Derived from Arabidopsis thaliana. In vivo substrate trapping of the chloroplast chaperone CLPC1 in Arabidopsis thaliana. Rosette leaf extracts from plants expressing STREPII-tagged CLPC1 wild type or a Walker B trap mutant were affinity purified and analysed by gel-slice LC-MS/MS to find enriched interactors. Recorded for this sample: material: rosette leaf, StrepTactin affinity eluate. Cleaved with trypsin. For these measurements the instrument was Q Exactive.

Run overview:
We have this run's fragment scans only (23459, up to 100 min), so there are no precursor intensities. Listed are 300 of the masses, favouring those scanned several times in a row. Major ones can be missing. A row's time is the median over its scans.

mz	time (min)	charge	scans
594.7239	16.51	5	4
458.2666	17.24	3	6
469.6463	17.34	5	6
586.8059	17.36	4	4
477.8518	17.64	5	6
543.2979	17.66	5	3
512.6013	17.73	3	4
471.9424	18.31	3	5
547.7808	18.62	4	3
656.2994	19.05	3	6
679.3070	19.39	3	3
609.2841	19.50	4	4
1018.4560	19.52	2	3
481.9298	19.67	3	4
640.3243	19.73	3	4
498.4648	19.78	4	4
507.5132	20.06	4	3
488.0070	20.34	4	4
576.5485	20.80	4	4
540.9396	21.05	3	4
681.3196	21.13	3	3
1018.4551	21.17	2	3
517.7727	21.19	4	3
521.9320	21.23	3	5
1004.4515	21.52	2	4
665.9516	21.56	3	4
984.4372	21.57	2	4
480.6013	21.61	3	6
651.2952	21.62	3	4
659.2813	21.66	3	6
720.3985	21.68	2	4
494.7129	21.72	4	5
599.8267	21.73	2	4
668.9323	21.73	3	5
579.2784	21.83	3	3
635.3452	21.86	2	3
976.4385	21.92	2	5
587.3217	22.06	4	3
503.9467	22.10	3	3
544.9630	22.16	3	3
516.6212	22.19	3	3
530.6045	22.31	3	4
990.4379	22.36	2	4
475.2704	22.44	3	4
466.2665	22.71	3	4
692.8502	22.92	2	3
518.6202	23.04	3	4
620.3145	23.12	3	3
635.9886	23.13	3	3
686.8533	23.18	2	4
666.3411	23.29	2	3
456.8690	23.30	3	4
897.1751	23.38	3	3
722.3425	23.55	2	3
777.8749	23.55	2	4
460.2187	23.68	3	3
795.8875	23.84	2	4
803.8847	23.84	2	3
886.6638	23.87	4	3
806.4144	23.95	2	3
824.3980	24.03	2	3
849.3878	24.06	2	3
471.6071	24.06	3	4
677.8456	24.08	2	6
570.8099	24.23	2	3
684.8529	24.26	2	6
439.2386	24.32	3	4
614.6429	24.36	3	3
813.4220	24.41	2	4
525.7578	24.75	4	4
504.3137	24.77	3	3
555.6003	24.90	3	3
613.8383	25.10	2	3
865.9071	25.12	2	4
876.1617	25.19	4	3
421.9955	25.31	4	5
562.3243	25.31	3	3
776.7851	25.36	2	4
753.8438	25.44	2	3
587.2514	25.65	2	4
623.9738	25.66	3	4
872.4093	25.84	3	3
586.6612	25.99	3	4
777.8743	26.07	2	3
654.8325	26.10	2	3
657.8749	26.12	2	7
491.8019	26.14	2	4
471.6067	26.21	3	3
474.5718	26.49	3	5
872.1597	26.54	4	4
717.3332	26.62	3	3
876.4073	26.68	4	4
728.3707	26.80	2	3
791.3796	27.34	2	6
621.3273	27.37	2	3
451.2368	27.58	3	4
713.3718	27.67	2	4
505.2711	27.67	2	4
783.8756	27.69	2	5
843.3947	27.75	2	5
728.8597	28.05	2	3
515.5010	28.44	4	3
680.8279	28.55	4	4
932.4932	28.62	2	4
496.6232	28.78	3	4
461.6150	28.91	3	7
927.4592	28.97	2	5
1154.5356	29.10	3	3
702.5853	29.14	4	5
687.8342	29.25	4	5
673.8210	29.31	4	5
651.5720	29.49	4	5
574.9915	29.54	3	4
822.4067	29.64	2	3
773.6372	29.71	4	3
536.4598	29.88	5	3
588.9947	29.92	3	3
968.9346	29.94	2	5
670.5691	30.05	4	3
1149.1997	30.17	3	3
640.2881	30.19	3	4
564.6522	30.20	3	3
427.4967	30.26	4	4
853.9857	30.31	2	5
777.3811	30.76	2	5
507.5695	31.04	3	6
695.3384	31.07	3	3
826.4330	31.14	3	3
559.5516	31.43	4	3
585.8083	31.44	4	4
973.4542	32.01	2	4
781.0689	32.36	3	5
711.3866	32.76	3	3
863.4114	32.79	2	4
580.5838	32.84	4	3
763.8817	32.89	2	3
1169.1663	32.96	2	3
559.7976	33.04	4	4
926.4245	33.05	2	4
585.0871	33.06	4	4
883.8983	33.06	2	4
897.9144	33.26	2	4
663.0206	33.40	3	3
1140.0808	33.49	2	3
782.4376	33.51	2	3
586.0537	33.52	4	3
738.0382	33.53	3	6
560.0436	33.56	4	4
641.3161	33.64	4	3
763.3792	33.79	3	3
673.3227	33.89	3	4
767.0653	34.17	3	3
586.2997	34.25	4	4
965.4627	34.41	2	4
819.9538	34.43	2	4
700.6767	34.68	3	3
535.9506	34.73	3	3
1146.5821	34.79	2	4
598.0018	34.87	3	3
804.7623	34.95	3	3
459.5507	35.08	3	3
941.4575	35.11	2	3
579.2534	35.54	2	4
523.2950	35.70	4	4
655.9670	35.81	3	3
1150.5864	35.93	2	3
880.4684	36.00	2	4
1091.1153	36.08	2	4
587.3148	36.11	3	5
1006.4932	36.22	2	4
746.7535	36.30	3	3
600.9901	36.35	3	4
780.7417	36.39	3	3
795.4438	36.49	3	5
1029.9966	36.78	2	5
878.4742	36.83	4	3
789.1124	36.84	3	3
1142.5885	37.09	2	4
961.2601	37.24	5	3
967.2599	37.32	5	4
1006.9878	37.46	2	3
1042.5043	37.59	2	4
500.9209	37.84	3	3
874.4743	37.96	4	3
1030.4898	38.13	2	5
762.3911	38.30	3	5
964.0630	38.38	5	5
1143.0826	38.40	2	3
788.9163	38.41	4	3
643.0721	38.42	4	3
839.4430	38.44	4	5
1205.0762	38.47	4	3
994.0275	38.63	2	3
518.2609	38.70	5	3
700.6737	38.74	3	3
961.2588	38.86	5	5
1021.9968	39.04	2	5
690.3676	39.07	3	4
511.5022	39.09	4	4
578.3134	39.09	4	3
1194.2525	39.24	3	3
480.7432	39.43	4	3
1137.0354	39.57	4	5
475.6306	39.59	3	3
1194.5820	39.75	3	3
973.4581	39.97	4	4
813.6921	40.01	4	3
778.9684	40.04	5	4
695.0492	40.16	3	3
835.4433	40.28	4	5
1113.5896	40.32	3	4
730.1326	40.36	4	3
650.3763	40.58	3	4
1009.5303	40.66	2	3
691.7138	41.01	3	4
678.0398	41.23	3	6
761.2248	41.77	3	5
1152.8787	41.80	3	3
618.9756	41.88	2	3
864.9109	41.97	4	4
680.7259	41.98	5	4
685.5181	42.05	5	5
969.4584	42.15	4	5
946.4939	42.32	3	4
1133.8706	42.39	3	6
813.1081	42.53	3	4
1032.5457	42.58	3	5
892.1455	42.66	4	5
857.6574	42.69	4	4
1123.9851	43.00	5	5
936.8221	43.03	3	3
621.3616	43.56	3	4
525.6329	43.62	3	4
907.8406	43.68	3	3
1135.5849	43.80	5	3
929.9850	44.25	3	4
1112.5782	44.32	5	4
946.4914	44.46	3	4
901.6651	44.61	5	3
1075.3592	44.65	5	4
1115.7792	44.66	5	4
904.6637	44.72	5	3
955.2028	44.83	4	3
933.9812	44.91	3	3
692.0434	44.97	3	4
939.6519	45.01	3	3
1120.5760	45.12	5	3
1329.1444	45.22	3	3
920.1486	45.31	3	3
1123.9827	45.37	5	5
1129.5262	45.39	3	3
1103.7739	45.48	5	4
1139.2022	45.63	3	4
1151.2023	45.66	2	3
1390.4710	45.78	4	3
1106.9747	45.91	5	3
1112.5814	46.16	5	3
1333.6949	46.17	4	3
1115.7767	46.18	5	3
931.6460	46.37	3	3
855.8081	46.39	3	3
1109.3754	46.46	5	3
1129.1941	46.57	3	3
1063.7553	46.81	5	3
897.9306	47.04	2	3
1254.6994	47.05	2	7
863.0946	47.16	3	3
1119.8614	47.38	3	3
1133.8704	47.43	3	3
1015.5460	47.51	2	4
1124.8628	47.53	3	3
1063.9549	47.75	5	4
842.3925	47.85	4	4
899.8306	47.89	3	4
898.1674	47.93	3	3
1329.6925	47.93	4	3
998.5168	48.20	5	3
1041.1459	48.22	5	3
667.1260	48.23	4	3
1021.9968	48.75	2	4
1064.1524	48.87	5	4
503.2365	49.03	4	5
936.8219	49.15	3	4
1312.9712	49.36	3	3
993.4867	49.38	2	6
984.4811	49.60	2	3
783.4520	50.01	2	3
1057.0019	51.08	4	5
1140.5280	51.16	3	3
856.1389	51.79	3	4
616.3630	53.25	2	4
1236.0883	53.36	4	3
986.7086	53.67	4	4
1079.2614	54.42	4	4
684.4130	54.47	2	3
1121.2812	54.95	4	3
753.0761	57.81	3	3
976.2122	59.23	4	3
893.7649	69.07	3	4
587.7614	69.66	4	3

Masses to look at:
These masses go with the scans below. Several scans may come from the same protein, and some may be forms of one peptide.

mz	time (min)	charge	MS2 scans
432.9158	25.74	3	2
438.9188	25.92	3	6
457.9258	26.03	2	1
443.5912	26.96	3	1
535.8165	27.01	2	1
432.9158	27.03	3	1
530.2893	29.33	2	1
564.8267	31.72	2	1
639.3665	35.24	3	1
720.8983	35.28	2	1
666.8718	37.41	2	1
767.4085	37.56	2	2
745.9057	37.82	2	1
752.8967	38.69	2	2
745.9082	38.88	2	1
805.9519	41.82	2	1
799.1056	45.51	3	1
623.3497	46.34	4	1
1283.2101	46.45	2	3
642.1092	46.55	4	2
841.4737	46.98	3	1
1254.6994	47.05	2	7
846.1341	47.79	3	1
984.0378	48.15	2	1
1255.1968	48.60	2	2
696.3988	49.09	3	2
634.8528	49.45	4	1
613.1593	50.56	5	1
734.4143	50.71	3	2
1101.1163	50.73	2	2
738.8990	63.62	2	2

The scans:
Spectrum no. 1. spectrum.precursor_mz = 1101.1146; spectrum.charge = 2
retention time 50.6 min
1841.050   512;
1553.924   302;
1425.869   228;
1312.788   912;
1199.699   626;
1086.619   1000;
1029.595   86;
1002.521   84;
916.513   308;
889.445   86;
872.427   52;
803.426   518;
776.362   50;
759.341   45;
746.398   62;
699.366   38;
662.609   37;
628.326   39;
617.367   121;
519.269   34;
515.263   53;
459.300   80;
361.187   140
Top candidate: NFVGTEQILLGLIGEGTGIAAK (almost certain, 99%)
Interpreted peaks: 361.19 is b3; 459.30 is y5; 617.37 is y7; 746.40 is y8; 759.34 is b7-NH3; 776.36 is b7; 803.43 is y9; 872.43 is b8-NH3; 889.45 is b8; 916.51 is y10; 1002.52 is b9; 1029.60 is y11; 1086.62 is y12; 1199.70 is y13; 1312.79 is y14; 1425.87 is y15; 1553.92 is y16; 1841.05 is y19

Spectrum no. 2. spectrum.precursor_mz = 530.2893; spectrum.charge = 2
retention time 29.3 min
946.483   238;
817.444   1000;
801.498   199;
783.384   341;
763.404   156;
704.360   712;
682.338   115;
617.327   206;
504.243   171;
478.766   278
Top candidate: LELSLEEAR (almost certain, 99%)
Interpreted peaks: 504.24 is y4; 617.33 is y5; 704.36 is y6; 817.44 is y7; 946.48 is y8

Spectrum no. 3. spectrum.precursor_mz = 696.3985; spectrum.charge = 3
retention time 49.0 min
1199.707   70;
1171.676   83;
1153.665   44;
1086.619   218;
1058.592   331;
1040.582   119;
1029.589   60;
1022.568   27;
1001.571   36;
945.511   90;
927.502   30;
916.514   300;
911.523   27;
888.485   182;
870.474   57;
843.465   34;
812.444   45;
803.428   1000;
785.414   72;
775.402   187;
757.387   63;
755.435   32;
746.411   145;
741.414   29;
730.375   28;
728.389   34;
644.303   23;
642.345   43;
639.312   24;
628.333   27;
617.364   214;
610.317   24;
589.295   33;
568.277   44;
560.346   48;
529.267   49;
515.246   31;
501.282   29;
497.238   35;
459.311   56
Against scan 1, this peptide measures about 114.04 Da lighter. Recurring here: that scan's y7, y8, y9, y10, y11, y12 and y13. Shifted by that mass: that scan's b8 to 775.40 (b7 here), b9 to 888.49 (b8 here).
Top candidate: FVGTEQILLGLIGEGTGIAAK (highly likely, 90%)
Interpreted peaks: 560.35 is y6; 617.36 is y7; 644.30 is b6-H2O; 746.41 is y8; 757.39 is b7-H2O; 775.40 is b7; 785.41 is y9-H2O; 803.43 is y9; 870.47 is b8-H2O; 888.49 is b8; 916.51 is y10; 1001.57 is b9; 1029.59 is y11; 1040.58 is b10-H2O; 1058.59 is b10; 1086.62 is y12; 1153.67 is b11-H2O; 1171.68 is b11; 1199.71 is y13

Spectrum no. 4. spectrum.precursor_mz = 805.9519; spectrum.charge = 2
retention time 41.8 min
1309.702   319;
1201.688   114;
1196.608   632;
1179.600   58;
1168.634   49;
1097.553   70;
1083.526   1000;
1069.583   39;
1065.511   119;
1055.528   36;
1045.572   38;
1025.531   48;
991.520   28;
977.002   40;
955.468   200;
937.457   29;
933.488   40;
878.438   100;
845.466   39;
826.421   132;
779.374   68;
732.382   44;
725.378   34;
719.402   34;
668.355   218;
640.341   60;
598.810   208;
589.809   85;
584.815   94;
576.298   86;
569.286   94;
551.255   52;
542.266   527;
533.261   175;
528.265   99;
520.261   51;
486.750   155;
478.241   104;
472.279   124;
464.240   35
Top candidate: LGHNFVGTEQILLGL (almost certain, 99%)
Interpreted peaks: 478.24 is b9^2; 533.26 is b10-H2O^2; 542.27 is b10^2; 569.29 is b5; 589.81 is b11-H2O^2; 598.81 is b11^2; 668.36 is b6; 725.38 is b7; 826.42 is b8; 937.46 is b9-H2O; 955.47 is b9; 1055.53 is a10; 1065.51 is b10-H2O; 1083.53 is b10; 1179.60 is b11-NH3; 1196.61 is b11; 1309.70 is b12

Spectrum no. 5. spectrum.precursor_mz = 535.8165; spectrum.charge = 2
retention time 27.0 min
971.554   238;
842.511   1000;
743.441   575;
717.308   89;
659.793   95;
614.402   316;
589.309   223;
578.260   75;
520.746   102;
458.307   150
Top candidate: VEVEK(fo)IIGR (highly likely, 90%)
Interpreted peaks: 458.31 is y4; 614.40 is y5; 743.44 is y6; 842.51 is y7; 971.55 is y8

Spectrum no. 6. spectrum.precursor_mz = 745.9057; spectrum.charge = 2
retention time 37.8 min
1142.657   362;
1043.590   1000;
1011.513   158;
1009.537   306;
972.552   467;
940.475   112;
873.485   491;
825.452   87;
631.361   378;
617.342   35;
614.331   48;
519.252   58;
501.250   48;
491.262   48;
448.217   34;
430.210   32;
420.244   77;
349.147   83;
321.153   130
Top candidate: GSGFVAVEIPFTPR(me) (less likely, 35%)
Interpreted peaks: 349.15 is b4; 430.21 is b5-H2O; 448.22 is b5; 491.26 is a6; 501.25 is b6-H2O; 519.25 is b6; 614.33 is y5-NH3; 631.36 is y5; 873.49 is y7; 972.55 is y8; 1043.59 is y9; 1142.66 is y10

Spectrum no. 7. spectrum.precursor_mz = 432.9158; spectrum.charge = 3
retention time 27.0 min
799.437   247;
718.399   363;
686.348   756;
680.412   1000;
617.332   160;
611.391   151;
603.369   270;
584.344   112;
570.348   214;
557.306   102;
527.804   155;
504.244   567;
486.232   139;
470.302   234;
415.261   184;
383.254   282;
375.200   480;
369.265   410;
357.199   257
Top candidate: RVLELS(-h2o)LEEAR (highly likely, 90%)
Interpreted peaks: 369.27 is b3; 375.20 is y3; 486.23 is y4-H2O; 504.24 is y4; 611.39 is b5; 617.33 is y5; 680.41 is b6; 686.35 is y6; 799.44 is y7

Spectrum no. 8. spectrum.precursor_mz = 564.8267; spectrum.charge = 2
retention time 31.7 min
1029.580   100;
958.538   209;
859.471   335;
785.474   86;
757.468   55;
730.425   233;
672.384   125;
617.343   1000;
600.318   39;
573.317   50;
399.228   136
Top candidate: VAVEIPFTPR (almost certain, 99%)
Interpreted peaks: 399.23 is b4; 600.32 is y5-NH3; 617.34 is y5; 730.43 is y6; 859.47 is y7; 958.54 is y8; 1029.58 is y9

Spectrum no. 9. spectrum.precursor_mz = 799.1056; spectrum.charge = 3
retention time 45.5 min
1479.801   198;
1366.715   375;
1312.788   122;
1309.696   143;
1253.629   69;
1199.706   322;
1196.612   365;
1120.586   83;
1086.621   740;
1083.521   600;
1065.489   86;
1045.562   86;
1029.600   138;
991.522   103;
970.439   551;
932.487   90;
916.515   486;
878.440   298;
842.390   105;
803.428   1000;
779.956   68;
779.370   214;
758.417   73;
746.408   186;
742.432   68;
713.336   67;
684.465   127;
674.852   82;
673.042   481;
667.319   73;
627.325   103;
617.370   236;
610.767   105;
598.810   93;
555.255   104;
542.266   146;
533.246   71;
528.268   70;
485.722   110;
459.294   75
Against scan 1, the neutral mass is about 194.08 Da heavier. Shared peaks include scan 1's y7, y8, y9, y10, y11, y12, y13 and y14. Moved by the same mass: that scan's b7 to 970.44 (b9 here), b8 to 1083.52 (b10 here), b9 to 1196.61 (b11 here).
Top candidate: GHNFVGTEQILLGLIGEGTGIAAK (almost certain, 99%)
Interpreted peaks: 459.29 is y5; 485.72 is b9^2; 542.27 is b10^2; 598.81 is b11^2; 617.37 is y7; 674.85 is b13-H2O^2; 713.34 is b7; 746.41 is y8; 803.43 is y9; 842.39 is b8; 916.52 is y10; 970.44 is b9; 1029.60 is y11; 1045.56 is b21-NH3^2; 1083.52 is b10; 1086.62 is y12; 1196.61 is b11; 1199.71 is y13; 1309.70 is b12; 1312.79 is y14; 1366.72 is b13; 1479.80 is b14

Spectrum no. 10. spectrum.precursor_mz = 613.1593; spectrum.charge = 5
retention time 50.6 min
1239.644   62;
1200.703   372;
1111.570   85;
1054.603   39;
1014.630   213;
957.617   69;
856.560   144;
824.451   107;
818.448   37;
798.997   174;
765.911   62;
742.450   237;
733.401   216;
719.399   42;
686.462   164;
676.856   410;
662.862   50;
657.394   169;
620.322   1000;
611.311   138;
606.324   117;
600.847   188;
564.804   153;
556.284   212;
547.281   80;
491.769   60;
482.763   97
Top candidate: RLGHNFVGTEQILLGLIGEGTGIAAK(cam)VLK (more likely than not, 65%); else RLGHNFVGTEQILLGLIGEGTGIAAKVLK(cam) (less likely, 5%)
The fragments leave the site open.
Interpreted peaks, assuming the first: 482.76 is b9-H2O^2; 491.77 is b9^2; 547.28 is b10-H2O^2; 556.28 is b10^2; 600.85 is y12^2; 611.31 is b11-H2O^2; 620.32 is b11^2; 657.39 is y13^2; 676.86 is b12^2; 686.46 is y6; 733.40 is b13^2; 742.45 is y15^2; 799.00 is y16^2; 818.45 is b15^2; 824.45 is b7; 856.56 is y8; 957.62 is y9; 1014.63 is y10; 1111.57 is b10; 1200.70 is y12; 1239.64 is b11

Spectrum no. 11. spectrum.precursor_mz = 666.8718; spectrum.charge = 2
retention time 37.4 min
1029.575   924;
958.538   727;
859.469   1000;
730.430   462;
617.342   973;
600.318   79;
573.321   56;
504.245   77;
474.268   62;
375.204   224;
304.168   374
Compared with scan 8, this peptide measures about 204.09 Da heavier. Recurring here: that scan's y5, y6, y7, y8 and y9.
Top candidate: GFVAVEIPFTPR (highly likely, 90%)
Interpreted peaks: 304.17 is b3; 375.20 is b4; 474.27 is b5; 600.32 is y5-NH3; 617.34 is y5; 730.43 is y6; 859.47 is y7; 958.54 is y8; 1029.58 is y9

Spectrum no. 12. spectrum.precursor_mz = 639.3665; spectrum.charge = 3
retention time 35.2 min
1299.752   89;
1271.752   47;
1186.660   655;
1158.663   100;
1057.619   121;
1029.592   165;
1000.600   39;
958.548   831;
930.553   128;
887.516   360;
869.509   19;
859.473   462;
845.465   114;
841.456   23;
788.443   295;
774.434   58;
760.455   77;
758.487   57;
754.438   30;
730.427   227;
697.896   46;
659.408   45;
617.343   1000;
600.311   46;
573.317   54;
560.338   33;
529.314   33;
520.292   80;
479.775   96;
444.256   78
Against scan 11, the neutral mass is about 583.35 Da heavier. Shared peaks include that scan's y5, y6, y7 and y9. Moved by the same mass: scan 11's b3 to 887.52 (b9 here), b4 to 958.55 (b10 here), b5 to 1057.62 (b11 here).
Top candidate: IIGRGSGFVAVEIPFTPR (highly likely, 90%)
Interpreted peaks: 444.26 is b9^2; 479.78 is b10^2; 520.29 is y4; 529.31 is b11^2; 600.31 is y5-NH3; 617.34 is y5; 730.43 is y6; 788.44 is b8; 841.46 is y7-H2O; 845.47 is y16^2; 859.47 is y7; 869.51 is b9-H2O; 887.52 is b9; 930.55 is a10; 958.55 is b10; 1029.59 is y9; 1057.62 is b11; 1158.66 is a12; 1186.66 is b12; 1271.75 is a13; 1299.75 is b13

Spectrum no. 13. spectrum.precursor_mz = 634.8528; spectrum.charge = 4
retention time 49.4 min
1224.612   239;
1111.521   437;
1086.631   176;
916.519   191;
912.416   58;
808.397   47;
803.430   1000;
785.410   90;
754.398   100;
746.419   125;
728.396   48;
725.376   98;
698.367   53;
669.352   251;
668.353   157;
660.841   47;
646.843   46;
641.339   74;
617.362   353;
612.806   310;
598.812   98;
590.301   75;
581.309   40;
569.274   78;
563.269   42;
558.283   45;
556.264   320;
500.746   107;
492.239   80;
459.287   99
Relative to scan 9, the neutral mass is about 141.09 Da heavier. The peaks in common include that scan's y5, y7, y8, y9, y10 and y12. Moved by the same mass, divided by the ion's charge: that scan's b9 to 1111.52 (b10 here), b9^2 to 556.26 (b10^2 here), b10 to 1224.61 (b11 here), b10^2 to 612.81 (b11^2 here), b11^2 to 669.35 (b12^2 here).
Top candidate: LGHNFVGT(fo)EQILLGLIGEGTGIAAK (highly likely, 85%)
Interpreted peaks: 459.29 is y5; 492.24 is b9^2; 556.26 is b10^2; 569.27 is b5; 612.81 is b11^2; 617.36 is y7; 660.84 is b12-NH3^2; 668.35 is b6; 669.35 is b12^2; 725.38 is b7; 728.40 is y8-H2O; 746.42 is y8; 754.40 is b14^2; 785.41 is y9-H2O; 803.43 is y9; 916.52 is y10; 1086.63 is y12; 1111.52 is b10; 1224.61 is b11

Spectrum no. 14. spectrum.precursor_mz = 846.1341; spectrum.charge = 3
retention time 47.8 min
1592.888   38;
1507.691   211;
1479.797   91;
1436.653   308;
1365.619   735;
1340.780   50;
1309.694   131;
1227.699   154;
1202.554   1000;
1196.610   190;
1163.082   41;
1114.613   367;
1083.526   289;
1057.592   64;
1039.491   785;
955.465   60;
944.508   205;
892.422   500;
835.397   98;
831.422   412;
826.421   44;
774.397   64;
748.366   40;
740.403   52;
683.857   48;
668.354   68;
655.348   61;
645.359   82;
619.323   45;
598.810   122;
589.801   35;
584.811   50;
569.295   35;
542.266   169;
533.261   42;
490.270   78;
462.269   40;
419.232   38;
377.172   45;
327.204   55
Relative to scan 9, the neutral mass is about 141.09 Da heavier. Shifted by that mass: that scan's y9 to 944.51 (y10 here), y10 to 1057.59 (y11 here), y12 to 1227.70 (y13 here), y13 to 1340.78 (y14 here).
Top candidate: LGHNFVGTEQILLGLIGEGT(fo)GIAAK (more likely than not, 80%)
Interpreted peaks: 533.26 is b10-H2O^2; 542.27 is b10^2; 589.80 is b11-H2O^2; 598.81 is b11^2; 645.36 is y7; 655.35 is b12^2; 668.35 is b6; 740.40 is b14^2; 774.40 is y8; 826.42 is b8; 831.42 is y9; 944.51 is y10; 955.47 is b9; 1057.59 is y11; 1083.53 is b10; 1114.61 is y12; 1196.61 is b11; 1227.70 is y13; 1309.69 is b12; 1340.78 is y14; 1479.80 is b14; 1592.89 is b15

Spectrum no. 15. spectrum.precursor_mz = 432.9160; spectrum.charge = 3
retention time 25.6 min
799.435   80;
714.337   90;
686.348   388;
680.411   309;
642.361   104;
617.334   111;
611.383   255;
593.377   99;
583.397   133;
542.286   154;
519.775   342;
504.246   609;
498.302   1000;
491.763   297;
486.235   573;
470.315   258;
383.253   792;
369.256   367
Same precursor as scan 7. Recurring here: scan 7's b3, b5, b6, y4, y5, y6 and y7.
Top candidate: RVLELS(-h2o)LEEAR (highly likely, 85%)
Interpreted peaks: 369.26 is b3; 486.24 is y4-H2O; 498.30 is b4; 504.25 is y4; 583.40 is a5; 593.38 is b5-H2O; 611.38 is b5; 617.33 is y5; 680.41 is b6; 686.35 is y6; 799.44 is y7

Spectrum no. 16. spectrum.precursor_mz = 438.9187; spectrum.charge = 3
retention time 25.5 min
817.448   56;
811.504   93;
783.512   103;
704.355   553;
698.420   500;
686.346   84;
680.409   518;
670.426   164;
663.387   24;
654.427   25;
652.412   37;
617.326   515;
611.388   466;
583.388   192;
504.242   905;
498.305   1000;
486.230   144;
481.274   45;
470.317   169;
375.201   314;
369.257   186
Relative to scan 15, this peptide measures about 18.01 Da heavier. Recurring here: scan 15's b3, b4, b5, y4 and y5. Shifted by that mass: scan 15's b6 to 698.42, y6 to 704.36, y7 to 817.45.
Top candidate: RVLELSLEEAR (almost certain, 99%)
Interpreted peaks: 369.26 is b3; 375.20 is y3; 481.27 is b4-NH3; 486.23 is y4-H2O; 498.31 is b4; 504.24 is y4; 611.39 is b5; 617.33 is y5; 670.43 is a6; 680.41 is b6-H2O; 686.35 is y6-H2O; 698.42 is b6; 704.36 is y6; 783.51 is a7; 811.50 is b7; 817.45 is y7

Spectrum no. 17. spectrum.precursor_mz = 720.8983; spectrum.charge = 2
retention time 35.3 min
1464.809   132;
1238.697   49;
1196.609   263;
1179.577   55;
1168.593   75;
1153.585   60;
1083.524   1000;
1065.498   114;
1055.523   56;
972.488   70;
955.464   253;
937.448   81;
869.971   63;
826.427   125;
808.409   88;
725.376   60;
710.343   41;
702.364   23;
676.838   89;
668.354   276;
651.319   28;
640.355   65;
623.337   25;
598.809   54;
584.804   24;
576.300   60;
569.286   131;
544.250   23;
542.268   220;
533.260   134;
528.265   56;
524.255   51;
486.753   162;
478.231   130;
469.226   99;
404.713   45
Compared with scan 4, the neutral mass is about 170.11 Da lighter. Shared peaks include scan 4's b7, b8, b9, b9^2, b10, b10^2, b11 and b11^2.
Top candidate: LGHNFVGTEQILL (almost certain, 99%)
Interpreted peaks: 404.71 is b8-H2O^2; 469.23 is b9-H2O^2; 478.23 is b9^2; 533.26 is b10-H2O^2; 542.27 is b10^2; 569.29 is b5; 598.81 is b11^2; 640.36 is a6; 651.32 is b6-NH3; 668.35 is b6; 725.38 is b7; 808.41 is b8-H2O; 826.43 is b8; 937.45 is b9-H2O; 955.46 is b9; 1083.52 is b10; 1179.58 is b11-NH3; 1196.61 is b11

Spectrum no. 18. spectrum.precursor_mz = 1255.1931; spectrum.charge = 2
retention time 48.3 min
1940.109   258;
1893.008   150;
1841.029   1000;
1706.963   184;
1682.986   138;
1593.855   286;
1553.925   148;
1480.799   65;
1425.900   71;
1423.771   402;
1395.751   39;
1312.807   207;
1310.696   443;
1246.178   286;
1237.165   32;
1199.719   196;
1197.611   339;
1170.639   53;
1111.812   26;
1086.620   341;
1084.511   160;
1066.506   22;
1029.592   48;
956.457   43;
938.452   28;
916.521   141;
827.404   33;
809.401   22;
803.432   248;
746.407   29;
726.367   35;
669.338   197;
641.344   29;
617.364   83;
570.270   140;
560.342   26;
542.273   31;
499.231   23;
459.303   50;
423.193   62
Compared with scan 13, the neutral mass is about 27.01 Da lighter. Recurring here: scan 13's y7, y8, y9, y10 and y12. Moved by the same mass: scan 13's b10 to 1084.51, b11 to 1197.61.
Top candidate: LGHN(deam)FVGTEQILLGLIGEGTGIAAK (highly likely, 90%)
Interpreted peaks: 423.19 is b4; 499.23 is internal HN(deam)FV; 542.27 is a5; 560.34 is y6; 570.27 is b5; 617.36 is y7; 641.34 is a6; 669.34 is b6; 726.37 is b7; 746.41 is y8; 803.43 is y9; 809.40 is b8-H2O; 827.40 is b8; 916.52 is y10; 938.45 is b9-H2O; 956.46 is b9; 1029.59 is y11; 1066.51 is b10-H2O; 1084.51 is b10; 1086.62 is y12; 1197.61 is b11; 1199.72 is y13; 1246.18 is precursor-H2O^2; 1310.70 is b12; 1312.81 is y14; 1423.77 is b13; 1480.80 is b14; 1553.93 is y16; 1593.86 is b15; 1682.99 is y17; 1706.96 is b16; 1841.03 is y19; 1893.01 is b18; 1940.11 is y20

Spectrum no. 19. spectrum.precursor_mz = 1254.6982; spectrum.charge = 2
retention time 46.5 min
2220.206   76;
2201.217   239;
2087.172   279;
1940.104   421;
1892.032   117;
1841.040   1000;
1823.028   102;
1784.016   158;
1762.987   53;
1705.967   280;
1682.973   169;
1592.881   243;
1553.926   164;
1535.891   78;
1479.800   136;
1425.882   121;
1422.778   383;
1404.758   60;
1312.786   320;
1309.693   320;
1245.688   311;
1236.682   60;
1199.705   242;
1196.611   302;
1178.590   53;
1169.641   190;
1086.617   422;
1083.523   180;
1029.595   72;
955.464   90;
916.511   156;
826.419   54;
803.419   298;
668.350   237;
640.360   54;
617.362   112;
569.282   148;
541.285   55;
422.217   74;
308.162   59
Compared with scan 18, the neutral mass is about 0.99 Da lighter. Shared peaks include scan 18's y11, y12, y13, y14, y16, y17, y19 and y20. Moved by the same mass: scan 18's b5 to 569.28, b6 to 668.35, b8 to 826.42, b9 to 955.46, b10 to 1083.52.
Top candidate: LGHNFVGTEQILLGLIGEGTGIAAK (almost certain, 99%)
Interpreted peaks: 422.22 is b4; 541.29 is a5; 569.28 is b5; 617.36 is y7; 640.36 is a6; 668.35 is b6; 803.42 is y9; 826.42 is b8; 916.51 is y10; 955.46 is b9; 1029.60 is y11; 1083.52 is b10; 1086.62 is y12; 1169.64 is y23^2; 1178.59 is b11-H2O; 1196.61 is b11; 1199.71 is y13; 1245.69 is precursor-H2O^2; 1309.69 is b12; 1312.79 is y14; 1404.76 is b13-H2O; 1422.78 is b13; 1479.80 is b14; 1553.93 is y16; 1592.88 is b15; 1682.97 is y17; 1705.97 is b16; 1762.99 is b17; 1784.02 is y18; 1823.03 is y19-H2O; 1841.04 is y19; 1892.03 is b18; 1940.10 is y20; 2087.17 is y21; 2201.22 is y22; 2220.21 is b22

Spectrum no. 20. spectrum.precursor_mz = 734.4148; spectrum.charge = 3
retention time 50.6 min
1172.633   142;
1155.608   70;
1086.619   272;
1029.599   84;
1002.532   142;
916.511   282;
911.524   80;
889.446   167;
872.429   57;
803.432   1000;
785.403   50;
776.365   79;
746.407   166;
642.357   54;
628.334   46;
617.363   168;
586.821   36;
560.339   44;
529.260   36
Same neutral mass as scan 1, in a different charge state and at about the same time. The peaks in common include that scan's b8, b9, y7, y8, y9, y10, y11 and y12.
Top candidate: NFVGTEQILLGLIGEGTGIAAK (highly likely, 90%)
Interpreted peaks: 560.34 is y6; 617.36 is y7; 746.41 is y8; 776.37 is b7; 803.43 is y9; 889.45 is b8; 916.51 is y10; 1002.53 is b9; 1029.60 is y11; 1086.62 is y12; 1155.61 is b11-NH3; 1172.63 is b11

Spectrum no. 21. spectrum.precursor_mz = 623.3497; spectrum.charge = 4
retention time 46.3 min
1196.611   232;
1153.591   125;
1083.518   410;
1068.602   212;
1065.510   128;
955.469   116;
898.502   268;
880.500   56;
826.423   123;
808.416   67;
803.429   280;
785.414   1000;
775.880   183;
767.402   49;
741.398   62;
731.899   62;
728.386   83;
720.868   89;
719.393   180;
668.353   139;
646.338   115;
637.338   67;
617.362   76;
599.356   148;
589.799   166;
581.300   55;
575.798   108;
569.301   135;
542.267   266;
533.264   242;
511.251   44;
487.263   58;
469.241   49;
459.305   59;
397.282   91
Top candidate: not identified

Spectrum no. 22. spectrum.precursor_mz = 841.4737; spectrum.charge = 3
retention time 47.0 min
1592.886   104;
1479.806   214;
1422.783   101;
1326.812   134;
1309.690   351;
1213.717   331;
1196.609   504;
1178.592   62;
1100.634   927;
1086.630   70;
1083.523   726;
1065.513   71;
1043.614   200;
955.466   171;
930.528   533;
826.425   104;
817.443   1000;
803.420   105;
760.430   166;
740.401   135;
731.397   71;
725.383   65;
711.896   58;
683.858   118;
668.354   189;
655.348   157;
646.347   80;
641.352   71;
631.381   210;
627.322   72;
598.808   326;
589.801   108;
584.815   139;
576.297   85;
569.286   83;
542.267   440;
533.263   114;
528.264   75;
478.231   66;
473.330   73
Top candidate: LGHNFVGTEQILLGLIGEGTGIAAK(me) (less likely, 35%); else LGHNFVGTEQILLGLIGE(me)GTGIAAK (less likely, 5%)
The fragments leave the site open.
Interpreted peaks, assuming the first: 478.23 is b9^2; 533.26 is b10-H2O^2; 542.27 is b10^2; 569.29 is b5; 589.80 is b11-H2O^2; 598.81 is b11^2; 631.38 is y7; 646.35 is b12-H2O^2; 655.35 is b12^2; 668.35 is b6; 711.90 is b13^2; 725.38 is b7; 731.40 is b14-H2O^2; 740.40 is b14^2; 760.43 is y8; 817.44 is y9; 826.43 is b8; 930.53 is y10; 955.47 is b9; 1043.61 is y11; 1065.51 is b10-H2O; 1083.52 is b10; 1100.63 is y12; 1178.59 is b11-H2O; 1196.61 is b11; 1213.72 is y13; 1309.69 is b12; 1326.81 is y14; 1422.78 is b13; 1479.81 is b14; 1592.89 is b15

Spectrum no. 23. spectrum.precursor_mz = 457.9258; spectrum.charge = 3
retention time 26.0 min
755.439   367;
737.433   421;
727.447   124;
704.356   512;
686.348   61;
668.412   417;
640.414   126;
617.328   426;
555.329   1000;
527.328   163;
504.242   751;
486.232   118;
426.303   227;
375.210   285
Top candidate: (cam)-RVLELSLEEAR (less likely, 25%); else RVLE(cam)LSLEEAR (less likely, 15%)
The fragments leave the site open.
Interpreted peaks, assuming the first: 486.23 is y4-H2O; 504.24 is y4; 527.33 is a4; 555.33 is b4; 617.33 is y5; 640.41 is a5; 668.41 is b5; 686.35 is y6-H2O; 704.36 is y6; 727.45 is a6; 737.43 is b6-H2O; 755.44 is b6

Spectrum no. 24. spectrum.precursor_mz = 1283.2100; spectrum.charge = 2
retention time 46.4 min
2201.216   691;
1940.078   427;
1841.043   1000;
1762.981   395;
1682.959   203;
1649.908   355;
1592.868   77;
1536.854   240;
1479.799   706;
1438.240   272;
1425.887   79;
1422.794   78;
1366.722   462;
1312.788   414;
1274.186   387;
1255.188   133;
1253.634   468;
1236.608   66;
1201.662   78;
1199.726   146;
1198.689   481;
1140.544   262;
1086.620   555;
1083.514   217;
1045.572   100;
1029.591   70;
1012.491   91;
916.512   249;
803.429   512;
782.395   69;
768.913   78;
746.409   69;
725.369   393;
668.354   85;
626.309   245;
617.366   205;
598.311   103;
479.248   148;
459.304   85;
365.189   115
Top candidate: LGH(cam)NFVGTEQILLGLIGEGTGIAAK (about even, 40%); else (cam)-LGHNFVGTEQILLGLIGEGTGIAAK (less likely, 30%)
The fragments leave the site open.
Interpreted peaks, assuming the first: 365.19 is b3; 598.31 is a5; 617.37 is y7; 626.31 is b5; 725.37 is b6; 746.41 is y8; 768.91 is b14^2; 782.40 is b7; 803.43 is y9; 916.51 is y10; 1012.49 is b9; 1029.59 is y11; 1086.62 is y12; 1140.54 is b10; 1201.66 is b24-NH3^2; 1236.61 is b11-NH3; 1253.63 is b11; 1274.19 is precursor-H2O^2; 1312.79 is y14; 1366.72 is b12; 1425.89 is y15; 1479.80 is b13; 1649.91 is b15; 1682.96 is y17; 1762.98 is b16; 1841.04 is y19; 1940.08 is y20; 2201.22 is y22

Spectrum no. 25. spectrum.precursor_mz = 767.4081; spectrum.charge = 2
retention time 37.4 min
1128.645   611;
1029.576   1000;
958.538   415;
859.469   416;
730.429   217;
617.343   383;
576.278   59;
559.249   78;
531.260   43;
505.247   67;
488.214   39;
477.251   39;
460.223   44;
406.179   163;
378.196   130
Top candidate: (cam)-GSGFVAVEIPFTPR (less likely, 35%)
Interpreted peaks: 477.25 is a5; 505.25 is b5; 576.28 is b6; 617.34 is y5; 730.43 is y6; 859.47 is y7; 958.54 is y8; 1029.58 is y9; 1128.65 is y10

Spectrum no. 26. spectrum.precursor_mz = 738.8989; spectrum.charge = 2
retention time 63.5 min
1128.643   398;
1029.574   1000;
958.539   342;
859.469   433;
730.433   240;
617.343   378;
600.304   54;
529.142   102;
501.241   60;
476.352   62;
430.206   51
Relative to scan 11, the neutral mass is about 144.05 Da heavier. Shared peaks include scan 11's y5, y6, y7, y8 and y9.
Top candidate: GSGFVAVEIPFTPR (highly likely, 90%)
Interpreted peaks: 430.21 is b5-H2O; 617.34 is y5; 730.43 is y6; 859.47 is y7; 958.54 is y8; 1029.57 is y9; 1128.64 is y10

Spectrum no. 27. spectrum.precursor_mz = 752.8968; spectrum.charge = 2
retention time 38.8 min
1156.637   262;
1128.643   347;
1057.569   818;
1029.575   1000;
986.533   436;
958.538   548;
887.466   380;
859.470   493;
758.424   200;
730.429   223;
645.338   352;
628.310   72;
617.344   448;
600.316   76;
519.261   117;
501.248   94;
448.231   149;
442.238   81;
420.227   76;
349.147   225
Top candidate: GSGFVAVEIPFT(fo)PR (less likely, 35%)
Interpreted peaks: 349.15 is b4; 501.25 is b6-H2O; 519.26 is b6; 600.32 is b7-H2O; 628.31 is y5-NH3; 645.34 is y5; 758.42 is y6; 887.47 is y7; 986.53 is y8; 1057.57 is y9; 1156.64 is y10

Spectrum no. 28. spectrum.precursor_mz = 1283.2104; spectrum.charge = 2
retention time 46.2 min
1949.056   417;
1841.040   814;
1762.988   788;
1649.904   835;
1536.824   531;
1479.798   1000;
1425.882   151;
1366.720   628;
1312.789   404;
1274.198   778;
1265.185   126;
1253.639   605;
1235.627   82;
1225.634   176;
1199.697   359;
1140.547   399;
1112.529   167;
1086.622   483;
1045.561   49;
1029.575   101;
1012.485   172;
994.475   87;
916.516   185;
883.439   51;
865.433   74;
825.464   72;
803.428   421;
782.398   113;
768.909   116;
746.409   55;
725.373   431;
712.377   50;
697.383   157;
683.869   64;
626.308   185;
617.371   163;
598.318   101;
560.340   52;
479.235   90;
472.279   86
Top candidate: LGH(cam)NFVGTEQILLGLIGEGTGIAAK (about even, 40%); else (cam)-LGHNFVGTEQILLGLIGEGTGIAAK (less likely, 30%)
The fragments leave the site open.
Interpreted peaks, assuming the first: 479.24 is b4; 560.34 is y6; 617.37 is y7; 626.31 is b5; 683.87 is b12^2; 697.38 is a6; 725.37 is b6; 746.41 is y8; 768.91 is b14^2; 782.40 is b7; 803.43 is y9; 825.46 is b15^2; 865.43 is b8-H2O; 883.44 is b8; 916.52 is y10; 994.48 is b9-H2O; 1012.49 is b9; 1045.56 is b20-NH3^2; 1086.62 is y12; 1140.55 is b10; 1199.70 is y13; 1225.63 is a11; 1235.63 is b11-H2O; 1253.64 is b11; 1274.20 is precursor-H2O^2; 1312.79 is y14; 1366.72 is b12; 1425.88 is y15; 1479.80 is b13; 1536.82 is b14; 1649.90 is b15; 1762.99 is b16; 1841.04 is y19; 1949.06 is b18

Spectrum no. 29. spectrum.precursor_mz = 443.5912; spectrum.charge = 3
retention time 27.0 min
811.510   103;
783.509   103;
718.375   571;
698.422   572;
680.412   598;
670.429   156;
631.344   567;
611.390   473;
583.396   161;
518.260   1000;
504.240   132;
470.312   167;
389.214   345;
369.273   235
Top candidate: RVLELSLEE(me)AR (less likely, 30%); else RVLELSLEEAR(me) (less likely, 5%)
The fragments leave the site open.
Interpreted peaks, assuming the first: 389.21 is y3; 518.26 is y4; 583.40 is a5; 611.39 is b5; 631.34 is y5; 670.43 is a6; 680.41 is b6-H2O; 698.42 is b6; 718.38 is y6; 783.51 is a7; 811.51 is b7

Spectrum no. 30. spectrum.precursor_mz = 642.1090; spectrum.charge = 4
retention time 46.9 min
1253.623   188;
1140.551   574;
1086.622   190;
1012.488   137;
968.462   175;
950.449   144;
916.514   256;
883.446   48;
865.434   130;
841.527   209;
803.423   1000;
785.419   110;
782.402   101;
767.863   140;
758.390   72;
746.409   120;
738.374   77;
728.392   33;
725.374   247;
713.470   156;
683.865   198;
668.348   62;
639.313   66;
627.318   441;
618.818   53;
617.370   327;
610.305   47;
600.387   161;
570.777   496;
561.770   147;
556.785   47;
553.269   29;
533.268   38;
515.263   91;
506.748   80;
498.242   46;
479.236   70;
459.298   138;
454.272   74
Top candidate: LGH(cam)NFVGTEQILLGLIGEGTGIAAK (about even, 45%); else (cam)-LGHNFVGTEQILLGLIGEGTGIAAK (less likely, 20%)
The fragments leave the site open.
Interpreted peaks, assuming the first: 459.30 is y5; 479.24 is b4; 498.24 is b9-NH3^2; 506.75 is b9^2; 561.77 is b10-H2O^2; 570.78 is b10^2; 617.37 is y7; 627.32 is b11^2; 683.87 is b12^2; 725.37 is b6; 728.39 is y8-H2O; 746.41 is y8; 782.40 is b7; 785.42 is y9-H2O; 803.42 is y9; 865.43 is b8-H2O; 883.45 is b8; 916.51 is y10; 1012.49 is b9; 1086.62 is y12; 1140.55 is b10; 1253.62 is b11

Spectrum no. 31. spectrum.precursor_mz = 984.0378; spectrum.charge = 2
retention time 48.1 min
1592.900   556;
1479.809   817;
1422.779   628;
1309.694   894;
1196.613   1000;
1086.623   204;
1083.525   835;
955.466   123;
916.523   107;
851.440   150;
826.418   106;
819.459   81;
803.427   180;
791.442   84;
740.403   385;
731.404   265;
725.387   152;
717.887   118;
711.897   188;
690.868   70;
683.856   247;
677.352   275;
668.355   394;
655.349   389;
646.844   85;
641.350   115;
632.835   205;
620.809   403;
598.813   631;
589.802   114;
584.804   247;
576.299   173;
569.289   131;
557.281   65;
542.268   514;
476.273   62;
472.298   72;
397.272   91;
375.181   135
Relative to scan 4, the neutral mass is about 356.17 Da heavier. Shared peaks include scan 4's b7, b8, b9, b10, b10^2, b11, b11^2 and b12.
Top candidate: LGHNFVGTEQILLGLIGEG (almost certain, 99%)
Interpreted peaks: 375.18 is y4; 542.27 is b10^2; 569.29 is b5; 589.80 is b11-H2O^2; 598.81 is b11^2; 646.84 is b12-NH3^2; 655.35 is b12^2; 668.36 is b6; 711.90 is b13^2; 725.39 is b7; 731.40 is b14-H2O^2; 740.40 is b14^2; 826.42 is b8; 955.47 is b9; 1083.53 is b10; 1196.61 is b11; 1309.69 is b12; 1422.78 is b13; 1479.81 is b14; 1592.90 is b15

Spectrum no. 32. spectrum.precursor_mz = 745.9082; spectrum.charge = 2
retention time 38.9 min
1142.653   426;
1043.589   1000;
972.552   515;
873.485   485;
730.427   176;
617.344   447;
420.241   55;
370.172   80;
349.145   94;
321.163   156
Top candidate: GSGFVAVE(me)IPFTPR (about even, 40%)
Interpreted peaks: 617.34 is y5; 730.43 is y6; 873.49 is y7; 972.55 is y8; 1043.59 is y9; 1142.65 is y10

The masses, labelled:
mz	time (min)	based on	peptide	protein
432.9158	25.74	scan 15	RVLELS(-h2o)LEEAR	CLPC1 (or a close relative)
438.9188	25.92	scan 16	RVLELSLEEAR	CLPC1 (or a close relative)
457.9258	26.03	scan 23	(cam)-RVLELSLEEAR (only a guess)	CLPC1 (or a close relative), if the peptide is right
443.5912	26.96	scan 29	RVLELSLEE(me)AR (only a guess)	CLPC1 (or a close relative), if the peptide is right
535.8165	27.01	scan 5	VEVEK(fo)IIGR	CLPC1 (or a close relative)
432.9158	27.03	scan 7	RVLELS(-h2o)LEEAR	CLPC1 (or a close relative)
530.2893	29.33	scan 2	LELSLEEAR	CLPC1 (or a close relative)
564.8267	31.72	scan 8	VAVEIPFTPR	CLPC1 (or a close relative)
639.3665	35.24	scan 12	IIGRGSGFVAVEIPFTPR	CLPC1 (or a close relative)
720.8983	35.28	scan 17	LGHNFVGTEQILL	CLPC1 (or a close relative)
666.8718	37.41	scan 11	GFVAVEIPFTPR	CLPC1 (or a close relative)
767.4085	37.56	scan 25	(cam)-GSGFVAVEIPFTPR (only a guess)	CLPC1 (or a close relative), if the peptide is right
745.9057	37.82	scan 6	GSGFVAVEIPFTPR(me) (only a guess)	CLPC1 (or a close relative), if the peptide is right
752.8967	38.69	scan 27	GSGFVAVEIPFT(fo)PR (only a guess)	CLPC1 (or a close relative), if the peptide is right
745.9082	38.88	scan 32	GSGFVAVE(me)IPFTPR (only a guess)	CLPC1 (or a close relative), if the peptide is right
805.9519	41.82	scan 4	LGHNFVGTEQILLGL	CLPC1 (or a close relative)
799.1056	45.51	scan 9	GHNFVGTEQILLGLIGEGTGIAAK	CLPC1 (or a close relative)
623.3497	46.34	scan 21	unassigned	-
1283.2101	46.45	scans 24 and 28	LGH(cam)NFVGTEQILLGLIGEGTGIAAK (only a guess)	CLPC1 (or a close relative), if the peptide is right
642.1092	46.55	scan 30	LGH(cam)NFVGTEQILLGLIGEGTGIAAK (only a guess)	CLPC1 (or a close relative), if the peptide is right
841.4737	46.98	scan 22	LGHNFVGTEQILLGLIGEGTGIAAK(me) (only a guess)	CLPC1 (or a close relative), if the peptide is right
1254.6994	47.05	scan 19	LGHNFVGTEQILLGLIGEGTGIAAK	CLPC1 (or a close relative)
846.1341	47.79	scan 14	LGHNFVGTEQILLGLIGEGT(fo)GIAAK (uncertain)	CLPC1 (or a close relative), if the peptide is right
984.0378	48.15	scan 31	LGHNFVGTEQILLGLIGEG	CLPC1 (or a close relative)
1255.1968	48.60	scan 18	LGHN(deam)FVGTEQILLGLIGEGTGIAAK	CLPC1 (or a close relative)
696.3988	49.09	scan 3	FVGTEQILLGLIGEGTGIAAK	CLPC1 (or a close relative)
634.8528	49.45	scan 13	LGHNFVGT(fo)EQILLGLIGEGTGIAAK	CLPC1 (or a close relative)
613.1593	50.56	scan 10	RLGHNFVGTEQILLGLIGEGTGIAAK(cam)VLK (uncertain)	CLPC1 (or a close relative), if the peptide is right
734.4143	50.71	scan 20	NFVGTEQILLGLIGEGTGIAAK	CLPC1 (or a close relative)
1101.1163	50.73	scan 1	NFVGTEQILLGLIGEGTGIAAK	CLPC1 (or a close relative)
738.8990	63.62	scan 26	GSGFVAVEIPFTPR	CLPC1 (or a close relative)

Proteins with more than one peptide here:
- Scans 1, 2, 3, 4, 5, 7, 8, 9, 11, 12, 13, 15, 16, 17, 18, 19, 20, 26 and 31: 14 peptides of Chaperone protein ClpC1, chloroplastic (CLPC1, Q9FI56). These scans cover residues 116-140, 154-176 and 179-189 of its 929 residues. Each could also come from a close relative. Scans 6, 10, 14, 22, 23, 24, 25, 27, 28, 29, 30 and 32 may belong here too.